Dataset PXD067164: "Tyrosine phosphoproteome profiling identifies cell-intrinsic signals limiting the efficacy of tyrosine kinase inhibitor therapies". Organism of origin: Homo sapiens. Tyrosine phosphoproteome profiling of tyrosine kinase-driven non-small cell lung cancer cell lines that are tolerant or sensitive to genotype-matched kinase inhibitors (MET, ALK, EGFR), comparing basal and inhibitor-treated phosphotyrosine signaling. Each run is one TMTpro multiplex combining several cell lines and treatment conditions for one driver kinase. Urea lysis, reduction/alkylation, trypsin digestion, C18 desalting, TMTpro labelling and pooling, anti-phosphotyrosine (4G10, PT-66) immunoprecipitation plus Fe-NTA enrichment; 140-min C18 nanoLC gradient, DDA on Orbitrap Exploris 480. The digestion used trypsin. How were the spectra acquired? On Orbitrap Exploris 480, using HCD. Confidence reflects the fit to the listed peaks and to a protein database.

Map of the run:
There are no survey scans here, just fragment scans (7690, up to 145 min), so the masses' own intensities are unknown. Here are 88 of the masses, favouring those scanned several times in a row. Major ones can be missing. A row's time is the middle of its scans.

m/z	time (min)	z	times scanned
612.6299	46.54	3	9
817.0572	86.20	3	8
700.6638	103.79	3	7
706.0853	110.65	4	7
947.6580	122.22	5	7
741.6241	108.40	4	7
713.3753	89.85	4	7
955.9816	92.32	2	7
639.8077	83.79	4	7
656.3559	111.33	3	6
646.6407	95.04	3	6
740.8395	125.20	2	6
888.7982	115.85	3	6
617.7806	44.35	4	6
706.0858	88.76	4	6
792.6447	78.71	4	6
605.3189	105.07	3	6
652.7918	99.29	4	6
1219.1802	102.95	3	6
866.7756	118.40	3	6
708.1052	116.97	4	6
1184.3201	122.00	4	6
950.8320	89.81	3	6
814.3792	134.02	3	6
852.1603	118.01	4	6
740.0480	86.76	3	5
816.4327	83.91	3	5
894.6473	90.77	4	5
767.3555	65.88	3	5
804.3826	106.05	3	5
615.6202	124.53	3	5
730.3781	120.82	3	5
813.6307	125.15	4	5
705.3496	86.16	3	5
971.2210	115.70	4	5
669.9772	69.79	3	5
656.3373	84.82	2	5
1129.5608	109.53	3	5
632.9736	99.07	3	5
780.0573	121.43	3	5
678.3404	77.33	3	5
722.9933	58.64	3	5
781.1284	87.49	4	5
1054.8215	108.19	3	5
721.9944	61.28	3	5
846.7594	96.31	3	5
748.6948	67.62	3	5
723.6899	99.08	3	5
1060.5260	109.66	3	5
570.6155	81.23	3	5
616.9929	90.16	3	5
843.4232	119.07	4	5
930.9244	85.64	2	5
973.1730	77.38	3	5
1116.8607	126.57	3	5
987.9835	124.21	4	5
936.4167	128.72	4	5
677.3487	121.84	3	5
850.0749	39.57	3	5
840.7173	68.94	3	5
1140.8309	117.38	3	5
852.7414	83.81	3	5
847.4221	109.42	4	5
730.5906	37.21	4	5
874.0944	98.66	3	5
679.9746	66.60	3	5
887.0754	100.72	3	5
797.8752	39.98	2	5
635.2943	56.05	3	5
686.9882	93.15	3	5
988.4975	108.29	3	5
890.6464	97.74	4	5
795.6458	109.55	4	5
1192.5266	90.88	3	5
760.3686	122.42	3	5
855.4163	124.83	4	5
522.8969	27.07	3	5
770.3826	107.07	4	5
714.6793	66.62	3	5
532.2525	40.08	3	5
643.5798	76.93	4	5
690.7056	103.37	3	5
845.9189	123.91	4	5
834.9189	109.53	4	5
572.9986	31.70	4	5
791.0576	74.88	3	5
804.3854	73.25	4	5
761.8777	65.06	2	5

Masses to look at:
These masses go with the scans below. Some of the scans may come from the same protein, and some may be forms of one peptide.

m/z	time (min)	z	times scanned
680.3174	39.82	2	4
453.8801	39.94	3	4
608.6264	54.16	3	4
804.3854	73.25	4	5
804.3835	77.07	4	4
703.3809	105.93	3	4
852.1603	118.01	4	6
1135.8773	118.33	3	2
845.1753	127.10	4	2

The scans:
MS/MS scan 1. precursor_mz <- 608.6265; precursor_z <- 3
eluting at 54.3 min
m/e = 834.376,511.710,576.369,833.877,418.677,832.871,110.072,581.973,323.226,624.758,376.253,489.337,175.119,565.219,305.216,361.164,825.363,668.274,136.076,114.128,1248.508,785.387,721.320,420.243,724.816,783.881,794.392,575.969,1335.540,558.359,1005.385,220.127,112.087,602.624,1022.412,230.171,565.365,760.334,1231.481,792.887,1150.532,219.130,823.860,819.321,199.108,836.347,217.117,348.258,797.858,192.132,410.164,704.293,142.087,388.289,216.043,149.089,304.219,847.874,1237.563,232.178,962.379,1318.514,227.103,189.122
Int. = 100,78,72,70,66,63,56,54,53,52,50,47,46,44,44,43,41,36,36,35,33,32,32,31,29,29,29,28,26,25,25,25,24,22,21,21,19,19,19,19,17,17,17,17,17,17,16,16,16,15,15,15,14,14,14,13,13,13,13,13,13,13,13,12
Ranking:
1. (+304.21)-AISPEGEDRFY(+79.97)R: secure
Source protein: Rho GTPase-activating protein 32 (ARHGAP32, A7KAX9)
Assigned peaks:
175.119	y1+
565.219	y3+
721.320	y4+
361.164	y4++
836.347	y5+
418.677	y5++
1022.412	y7+
511.710	y7++
1248.508	y9+
624.758	y9++
1335.540	y10+
668.274	y10++
724.816	y11++
376.253	b1+
489.337	b2+
576.369	b3+
704.293	y4-NH3+
819.321	y5-NH3+
410.164	y5-NH3++
1005.385	y7-NH3+
1231.481	y9-NH3+
1318.514	y10-NH3+
558.359	b3-H2O+
348.258	a1+
575.969	parent-H3PO4+++
602.624	parent-H2O+++
199.108	int(PE-CO)
227.103	int(PE)
112.087	immonium R-NH3
136.076	immonium Y
216.043	immonium Y(ph)
305.216	cleaved tag

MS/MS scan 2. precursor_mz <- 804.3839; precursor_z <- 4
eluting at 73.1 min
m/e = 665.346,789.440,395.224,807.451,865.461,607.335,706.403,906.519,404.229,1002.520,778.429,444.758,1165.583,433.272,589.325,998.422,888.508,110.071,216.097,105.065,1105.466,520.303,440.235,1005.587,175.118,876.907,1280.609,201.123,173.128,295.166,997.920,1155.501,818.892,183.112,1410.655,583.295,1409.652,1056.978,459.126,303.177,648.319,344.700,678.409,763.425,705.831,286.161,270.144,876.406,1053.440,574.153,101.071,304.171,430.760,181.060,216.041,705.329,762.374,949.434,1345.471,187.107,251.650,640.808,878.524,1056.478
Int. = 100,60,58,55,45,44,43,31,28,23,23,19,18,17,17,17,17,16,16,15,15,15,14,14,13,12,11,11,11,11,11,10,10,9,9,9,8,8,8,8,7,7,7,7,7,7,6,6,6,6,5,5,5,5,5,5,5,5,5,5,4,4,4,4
Ranking:
1. (+304.21)-QSSVTVVSQY(+79.97)DNLEDYHSLPQHQR: probable
Source protein: Rho GTPase-activating protein 32 (ARHGAP32, A7KAX9)
Assigned peaks:
175.118	y1+
303.177	y2+
440.235	y3+
665.346	y5+
778.429	y6+
865.461	y7+
1002.520	y8+
1165.583	y9+
583.295	y9++
1280.609	y10+
640.808	y10++
1409.652	y11+
705.329	y11++
818.892	y13++
876.406	y14++
997.920	y15++
1105.466	y17++
433.272	b1+
520.303	b2+
607.335	b3+
706.403	b4+
807.451	b5+
906.519	b6+
1005.587	b7+
648.319	y5-NH3+
1053.440	y16-NH3++
589.325	b3-H2O+
789.440	b5-H2O+
888.508	b6-H2O+
678.409	a4+
878.524	a6+
173.128	int(VT-CO)
183.112	int(VT-H2O)
187.107	int(SV)
201.123	int(VT)
216.097	int(SQ)
459.126	int(SQY(+79.97))
574.153	int(SQY(+79.97)D)
101.071	immonium Q
110.071	immonium H
216.041	immonium Y(ph)
705.831	y11++ 13C
876.907	y14++ 13C
998.422	y15++ 13C
1410.655	y11+ 13C

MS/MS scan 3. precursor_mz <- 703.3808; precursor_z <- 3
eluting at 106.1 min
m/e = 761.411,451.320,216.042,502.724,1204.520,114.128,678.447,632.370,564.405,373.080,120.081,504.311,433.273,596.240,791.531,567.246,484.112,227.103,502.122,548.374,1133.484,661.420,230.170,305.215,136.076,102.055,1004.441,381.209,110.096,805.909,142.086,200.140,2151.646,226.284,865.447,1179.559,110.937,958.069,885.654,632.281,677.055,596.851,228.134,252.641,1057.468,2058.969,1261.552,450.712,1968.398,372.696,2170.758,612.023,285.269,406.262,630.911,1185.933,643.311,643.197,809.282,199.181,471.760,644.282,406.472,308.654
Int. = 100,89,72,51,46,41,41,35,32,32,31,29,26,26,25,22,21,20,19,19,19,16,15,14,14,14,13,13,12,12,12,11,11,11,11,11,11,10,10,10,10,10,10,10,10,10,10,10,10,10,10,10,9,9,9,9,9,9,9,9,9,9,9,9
Ranking:
1. (+304.21)-QAQEY(+79.97)EALLNIK(+304.21): secure
Source protein: Keratin, type I cytoskeletal 18 (KRT18, P05783) (or a close relative)
Assigned peaks:
451.320	y1+
564.405	y2+
678.447	y3+
791.531	y4+
433.273	b1+
504.311	b2+
632.370	b3+
761.411	b4+
1004.441	b5+
1133.484	b6+
1204.520	b7+
661.420	y3-NH3+
484.112	int(EY(+79.97)E-H2O)
502.122	int(EY(+79.97)E)
102.055	immonium E
136.076	immonium Y
216.042	immonium Y(ph)
305.215	cleaved tag

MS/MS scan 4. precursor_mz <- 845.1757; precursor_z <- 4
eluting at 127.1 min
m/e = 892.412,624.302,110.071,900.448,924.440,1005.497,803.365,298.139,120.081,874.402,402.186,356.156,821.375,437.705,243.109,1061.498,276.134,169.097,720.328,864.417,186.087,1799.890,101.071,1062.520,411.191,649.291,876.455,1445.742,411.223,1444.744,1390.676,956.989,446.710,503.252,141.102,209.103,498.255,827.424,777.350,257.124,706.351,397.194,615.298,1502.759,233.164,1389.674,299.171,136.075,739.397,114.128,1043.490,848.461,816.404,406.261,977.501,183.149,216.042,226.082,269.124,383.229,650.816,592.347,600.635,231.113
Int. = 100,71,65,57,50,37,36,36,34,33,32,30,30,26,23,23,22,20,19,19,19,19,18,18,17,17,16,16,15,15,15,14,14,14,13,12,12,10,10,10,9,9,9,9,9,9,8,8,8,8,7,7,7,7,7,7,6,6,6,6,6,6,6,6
Ranking:
1. (+304.21)-TY(+79.97)ATALGQGAFLPAELSLQHPETQIHAE: secure
Source protein: Rho GTPase-activating protein 32 (ARHGAP32, A7KAX9)
Assigned peaks:
356.156	y3+
924.440	y8+
1061.498	y9+
397.194	y10+++
1389.674	y12+
1502.759	y13+
816.404	y14++
1799.890	y16+
900.448	y16++
600.635	y16+++
956.989	y17++
406.261	b1+
649.291	b2+
720.328	b3+
821.375	b4+
892.412	b5+
1005.497	b6+
1062.520	b7+
1043.490	y9-H2O+
803.365	b4-H2O+
874.402	b5-H2O+
864.417	a5+
977.501	a6+
141.102	int(PA-CO)
169.097	int(PA)
186.087	int(GQ)
209.103	int(HA)
243.109	int(GQG)
257.124	int(QGA)
276.134	int(GAF)
298.139	int(PAE)
299.171	int(LGQ)
411.223	int(LPAE)
498.255	int(PAELS)
706.351	int(PETQIH)
101.071	immonium Q
110.071	immonium H
120.081	immonium F
136.075	immonium Y
216.042	immonium Y(ph)

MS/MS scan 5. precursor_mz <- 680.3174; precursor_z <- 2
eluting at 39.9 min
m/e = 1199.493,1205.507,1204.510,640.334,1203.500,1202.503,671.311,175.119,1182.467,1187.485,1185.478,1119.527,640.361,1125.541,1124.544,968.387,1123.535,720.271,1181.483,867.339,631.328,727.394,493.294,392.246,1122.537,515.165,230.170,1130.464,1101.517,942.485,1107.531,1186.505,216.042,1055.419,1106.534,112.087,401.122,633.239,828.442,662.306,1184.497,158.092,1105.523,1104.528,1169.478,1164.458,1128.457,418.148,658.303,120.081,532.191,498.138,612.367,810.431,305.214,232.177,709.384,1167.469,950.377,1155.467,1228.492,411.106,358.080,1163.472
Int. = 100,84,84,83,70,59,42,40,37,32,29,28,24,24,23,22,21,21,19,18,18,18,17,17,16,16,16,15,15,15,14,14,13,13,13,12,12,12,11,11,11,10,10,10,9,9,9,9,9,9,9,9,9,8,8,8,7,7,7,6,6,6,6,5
Ranking:
1. (+304.21)-STFSTNY(+79.97)R: secure
Source protein: Keratin, type I cytoskeletal 18 (KRT18, P05783) (or a close relative)
Assigned peaks:
175.119	y1+
418.148	y2+
532.191	y3+
633.239	y4+
720.271	y5+
867.339	y6+
968.387	y7+
392.246	b1+
493.294	b2+
640.361	b3+
727.394	b4+
828.442	b5+
942.485	b6+
158.092	y1-NH3+
401.122	y2-NH3+
515.165	y3-NH3+
950.377	y7-H2O+
709.384	b4-H2O+
810.431	b5-H2O+
612.367	a3+
631.328	parent-H3PO4++
671.311	parent-H2O++
112.087	immonium R-NH3
120.081	immonium F
216.042	immonium Y(ph)
305.214	cleaved tag

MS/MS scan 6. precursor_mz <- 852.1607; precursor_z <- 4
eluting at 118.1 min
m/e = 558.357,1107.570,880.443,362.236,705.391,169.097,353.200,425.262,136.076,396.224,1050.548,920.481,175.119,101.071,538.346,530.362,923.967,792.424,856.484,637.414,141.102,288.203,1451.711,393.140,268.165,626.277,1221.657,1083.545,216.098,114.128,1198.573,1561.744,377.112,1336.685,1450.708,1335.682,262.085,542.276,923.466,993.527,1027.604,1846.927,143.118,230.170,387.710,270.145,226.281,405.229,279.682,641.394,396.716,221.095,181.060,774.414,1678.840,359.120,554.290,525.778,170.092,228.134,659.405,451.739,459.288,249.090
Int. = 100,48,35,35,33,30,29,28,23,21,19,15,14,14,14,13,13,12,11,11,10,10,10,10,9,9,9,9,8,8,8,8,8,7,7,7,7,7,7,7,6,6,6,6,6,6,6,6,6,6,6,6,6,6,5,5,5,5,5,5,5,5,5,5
Ranking:
1. (+304.21)-GPVM(+15.99)SQYDNM(+15.99)TPAVQDDLGGIY(+79.97)VIHLR: secure
Source protein: Rho GTPase-activating protein 32 (ARHGAP32, A7KAX9)
Assigned peaks:
175.119	y1+
288.203	y2+
425.262	y3+
538.346	y4+
637.414	y5+
880.443	y6+
993.527	y7+
1050.548	y8+
525.778	y8++
1107.570	y9+
554.290	y9++
1335.682	y11+
1450.708	y12+
923.466	y16++
362.236	b1+
459.288	b2+
558.357	b3+
705.391	b4+
792.424	b5+
920.481	b6+
1083.545	b7+
1198.573	b8+
1561.744	y13-NH3+
641.394	b4-CH4SO+
774.414	b5-H2O+
856.484	b6-CH4SO+
530.362	a3+
141.102	int(PA-CO)
169.097	int(PA)
216.098	int(SQ)
221.095	int(M(+15.99)T-CO)
228.134	int(VQ)
249.090	int(M(+15.99)T)
262.085	int(NM(+15.99))
268.165	int(PAV)
270.145	int(TPA)
359.120	int(QDD)
377.112	int(DNM(+15.99))
393.140	int(YDN)
396.224	int(PAVQ)
626.277	int(PAVQDD)
101.071	immonium Q
136.076	immonium Y
923.967	y16++ 13C
1336.685	y11+ 13C
1451.711	y12+ 13C

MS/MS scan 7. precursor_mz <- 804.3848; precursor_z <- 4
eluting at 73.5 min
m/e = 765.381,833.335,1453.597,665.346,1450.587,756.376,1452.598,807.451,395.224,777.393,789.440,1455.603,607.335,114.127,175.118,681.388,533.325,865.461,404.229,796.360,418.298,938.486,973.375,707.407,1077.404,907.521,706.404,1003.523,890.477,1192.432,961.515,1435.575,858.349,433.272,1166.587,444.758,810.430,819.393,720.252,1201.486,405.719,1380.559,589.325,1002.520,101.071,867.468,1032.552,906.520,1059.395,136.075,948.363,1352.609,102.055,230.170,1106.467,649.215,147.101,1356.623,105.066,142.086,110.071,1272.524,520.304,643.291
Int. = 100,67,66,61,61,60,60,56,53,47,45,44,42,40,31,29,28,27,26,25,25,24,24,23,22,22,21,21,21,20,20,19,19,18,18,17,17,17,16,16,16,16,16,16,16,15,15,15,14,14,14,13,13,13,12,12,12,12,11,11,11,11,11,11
The same precursor as scan 2 and at about the same time. A modification may sit on another residue here, which would move the fragments between the two sites. Shared peaks include scan 2's b3+, b4+, b5+, b6+, y1+, y5+, y7+ and y8+.
Ranking:
1. (+304.21)-QSSVTVVSQYDNLEDY(+79.97)HSLPQHQR: uncertain
2. (+304.21)-QSSVTVVSQY(+79.97)DNLEDYHSLPQHQR: outside chance
Too few site-determining ions to place the modification firmly.
Source protein: Rho GTPase-activating protein 32 (ARHGAP32, A7KAX9)
Assigned peaks (first sequence):
175.118	y1+
665.346	y5+
865.461	y7+
1002.520	y8+
433.272	b1+
520.304	b2+
607.335	b3+
706.404	b4+
807.451	b5+
906.520	b6+
589.325	b3-H2O+
789.440	b5-H2O+
101.071	immonium Q
102.055	immonium E
110.071	immonium H
136.075	immonium Y

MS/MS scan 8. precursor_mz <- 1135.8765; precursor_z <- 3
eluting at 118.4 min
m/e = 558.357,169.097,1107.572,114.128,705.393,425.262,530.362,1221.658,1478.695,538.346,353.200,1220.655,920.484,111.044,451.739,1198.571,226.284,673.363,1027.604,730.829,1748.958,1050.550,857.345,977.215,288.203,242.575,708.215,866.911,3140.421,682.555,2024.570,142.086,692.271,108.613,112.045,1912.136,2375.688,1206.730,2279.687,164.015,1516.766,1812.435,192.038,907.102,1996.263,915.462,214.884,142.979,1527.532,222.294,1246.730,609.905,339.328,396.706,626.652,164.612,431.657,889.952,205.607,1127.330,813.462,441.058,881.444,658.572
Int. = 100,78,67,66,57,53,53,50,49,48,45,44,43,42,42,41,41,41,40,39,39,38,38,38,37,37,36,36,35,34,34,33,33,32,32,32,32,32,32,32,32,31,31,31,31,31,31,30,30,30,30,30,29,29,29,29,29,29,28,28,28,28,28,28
Same neutral mass as scan 6, in a different charge state and at about the same time. Recurring here: that scan's b4+, b6+, b8+, y2+, y3+, y4+, y8+ and y9+.
Ranking:
1. (+304.21)-GPVM(+15.99)SQYDNM(+15.99)TPAVQDDLGGIY(+79.97)VIHLR: probable
Source protein: Rho GTPase-activating protein 32 (ARHGAP32, A7KAX9)
Assigned peaks:
288.203	y2+
425.262	y3+
538.346	y4+
1050.550	y8+
1107.572	y9+
1220.655	y10+
558.357	b3+
705.393	b4+
920.484	b6+
1198.571	b8+
530.362	a3+
1221.658	y10+ 13C

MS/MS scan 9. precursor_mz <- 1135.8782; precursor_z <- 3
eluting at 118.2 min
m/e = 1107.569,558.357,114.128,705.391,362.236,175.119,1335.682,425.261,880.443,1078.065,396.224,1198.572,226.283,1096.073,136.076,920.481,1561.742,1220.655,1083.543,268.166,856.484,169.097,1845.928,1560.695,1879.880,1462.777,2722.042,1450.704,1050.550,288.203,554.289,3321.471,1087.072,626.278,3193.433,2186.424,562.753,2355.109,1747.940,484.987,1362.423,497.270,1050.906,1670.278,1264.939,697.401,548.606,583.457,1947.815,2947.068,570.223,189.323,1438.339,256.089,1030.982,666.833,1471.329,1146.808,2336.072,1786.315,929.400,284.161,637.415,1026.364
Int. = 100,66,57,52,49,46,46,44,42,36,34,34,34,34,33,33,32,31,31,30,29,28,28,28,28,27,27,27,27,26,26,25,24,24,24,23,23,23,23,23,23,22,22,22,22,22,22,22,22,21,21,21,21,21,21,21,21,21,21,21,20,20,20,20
Same neutral mass as scan 6, at another charge and at about the same time. The peaks in common include scan 6's y3+, y5+, y6+, y8+, y9+, y9++, y11+ and y12+.
Ranking:
1. (+304.21)-GPVM(+15.99)SQYDNM(+15.99)TPAVQDDLGGIY(+79.97)VIHLR: secure
Source protein: Rho GTPase-activating protein 32 (ARHGAP32, A7KAX9)
Assigned peaks:
175.119	y1+
288.203	y2+
425.261	y3+
637.415	y5+
880.443	y6+
497.270	y7++
1050.550	y8+
1107.569	y9+
554.289	y9++
1220.655	y10+
1335.682	y11+
1450.704	y12+
1845.928	y16+
362.236	b1+
558.357	b3+
705.391	b4+
920.481	b6+
1083.543	b7+
1198.572	b8+
1560.695	b11+
1561.742	y13-NH3+
856.484	b6-CH4SO+
169.097	int(PA)
268.166	int(PAV)
396.224	int(PAVQ)
626.278	int(PAVQDD)
136.076	immonium Y

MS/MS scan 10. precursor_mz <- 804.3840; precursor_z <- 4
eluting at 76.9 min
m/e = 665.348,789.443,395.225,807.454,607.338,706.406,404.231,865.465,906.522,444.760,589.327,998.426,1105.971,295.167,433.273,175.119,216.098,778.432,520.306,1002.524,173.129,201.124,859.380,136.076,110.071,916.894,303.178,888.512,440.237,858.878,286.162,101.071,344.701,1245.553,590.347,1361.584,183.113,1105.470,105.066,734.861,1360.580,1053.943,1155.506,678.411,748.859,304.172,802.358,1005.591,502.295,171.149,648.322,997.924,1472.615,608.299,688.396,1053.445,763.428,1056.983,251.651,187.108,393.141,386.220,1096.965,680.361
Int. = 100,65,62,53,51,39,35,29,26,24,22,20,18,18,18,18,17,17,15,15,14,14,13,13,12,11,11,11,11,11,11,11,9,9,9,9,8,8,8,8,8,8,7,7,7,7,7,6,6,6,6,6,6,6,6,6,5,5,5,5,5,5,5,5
The same precursor as scan 2, but 4 min later. A modification may sit on another residue here, which would move the fragments between the two sites. Shared peaks include scan 2's y2+, y3+, y5+, y6+, y7+, y8+, y15++ and y17++.
Ranking:
1. (+304.21)-QSSVTVVSQYDNLEDY(+79.97)HSLPQHQR: secure
Source protein: Rho GTPase-activating protein 32 (ARHGAP32, A7KAX9)
Assigned peaks:
175.119	y1+
303.178	y2+
440.237	y3+
665.348	y5+
778.432	y6+
865.465	y7+
1002.524	y8+
1245.553	y9+
1360.580	y10+
858.878	y13++
997.924	y15++
1105.470	y17++
433.273	b1+
520.306	b2+
607.338	b3+
706.406	b4+
807.454	b5+
906.522	b6+
1005.591	b7+
648.322	y5-NH3+
1053.445	y16-NH3++
1096.965	y17-NH3++
502.295	b2-H2O+
589.327	b3-H2O+
688.396	b4-H2O+
789.443	b5-H2O+
888.512	b6-H2O+
678.411	a4+
173.129	int(VT-CO)
183.113	int(VT-H2O)
187.108	int(SV)
201.124	int(VT)
216.098	int(SQ)
393.141	int(YDN)
101.071	immonium Q
110.071	immonium H
136.076	immonium Y
859.380	y13++ 13C
1053.943	y16-NH3++ 13C
1105.971	y17++ 13C
1361.584	y10+ 13C

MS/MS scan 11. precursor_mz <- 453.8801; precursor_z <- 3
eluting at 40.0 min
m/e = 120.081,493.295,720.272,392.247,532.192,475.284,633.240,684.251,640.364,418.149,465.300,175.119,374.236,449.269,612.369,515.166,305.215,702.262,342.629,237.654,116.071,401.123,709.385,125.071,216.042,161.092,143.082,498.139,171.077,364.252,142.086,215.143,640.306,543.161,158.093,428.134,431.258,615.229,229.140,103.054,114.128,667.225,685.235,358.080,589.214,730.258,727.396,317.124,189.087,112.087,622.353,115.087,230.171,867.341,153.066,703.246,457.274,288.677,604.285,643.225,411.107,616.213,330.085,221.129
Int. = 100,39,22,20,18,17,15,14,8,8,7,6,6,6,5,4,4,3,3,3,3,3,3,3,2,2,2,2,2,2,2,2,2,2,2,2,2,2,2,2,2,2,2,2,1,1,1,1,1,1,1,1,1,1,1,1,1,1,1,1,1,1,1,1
Same neutral mass as scan 5, at another charge and at about the same time. Recurring here: that scan's b3+, b4+, y1+, y2+, y3+, y4+, y5+ and y6+.
Ranking:
1. (+304.21)-STFSTNY(+79.97)R: secure
Source protein: Keratin, type I cytoskeletal 18 (KRT18, P05783) (or a close relative)
Assigned peaks:
175.119	y1+
418.149	y2+
532.192	y3+
633.240	y4+
317.124	y4++
720.272	y5+
867.341	y6+
392.247	b1+
493.295	b2+
640.364	b3+
727.396	b4+
158.093	y1-NH3+
401.123	y2-NH3+
515.166	y3-NH3+
615.229	y4-H2O+
616.213	y4-NH3+
702.262	y5-H2O+
703.246	y5-NH3+
475.284	b2-H2O+
622.353	b3-H2O+
709.385	b4-H2O+
364.252	a1+
465.300	a2+
612.369	a3+
161.092	int(ST-CO)
171.077	int(ST-H2O)
189.087	int(ST)
330.085	int(NY(+79.97)-CO)
358.080	int(NY(+79.97))
112.087	immonium R-NH3
120.081	immonium F
216.042	immonium Y(ph)
305.215	cleaved tag

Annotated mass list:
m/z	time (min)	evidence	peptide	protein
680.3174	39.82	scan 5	(+304.21)-STFSTNY(+79.97)R	KRT18 (or a close relative)
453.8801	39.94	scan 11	(+304.21)-STFSTNY(+79.97)R	KRT18 (or a close relative)
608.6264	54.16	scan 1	(+304.21)-AISPEGEDRFY(+79.97)R	ARHGAP32
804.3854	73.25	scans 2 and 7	(+304.21)-QSSVTVVSQY(+79.97)DNLEDYHSLPQHQR	ARHGAP32
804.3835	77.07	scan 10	(+304.21)-QSSVTVVSQYDNLEDY(+79.97)HSLPQHQR	ARHGAP32
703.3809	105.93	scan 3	(+304.21)-QAQEY(+79.97)EALLNIK(+304.21)	KRT18 (or a close relative)
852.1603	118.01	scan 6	(+304.21)-GPVM(+15.99)SQYDNM(+15.99)TPAVQDDLGGIY(+79.97)VIHLR	ARHGAP32
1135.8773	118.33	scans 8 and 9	(+304.21)-GPVM(+15.99)SQYDNM(+15.99)TPAVQDDLGGIY(+79.97)VIHLR	ARHGAP32
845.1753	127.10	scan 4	(+304.21)-TY(+79.97)ATALGQGAFLPAELSLQHPETQIHAE	ARHGAP32

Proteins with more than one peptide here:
- Scans 1, 2, 4, 6, 7, 8, 9 and 10: 4 peptides of Rho GTPase-activating protein 32 (ARHGAP32, A7KAX9). These scans cover residues 1767-1793, 1818-1829, 2014-2037 and 2060-2087 of its 2087 residues.
- Scans 3, 5 and 11: 2 peptides of Keratin, type I cytoskeletal 18 (KRT18, P05783). These scans cover residues 7-14 and 359-370 of its 430 residues.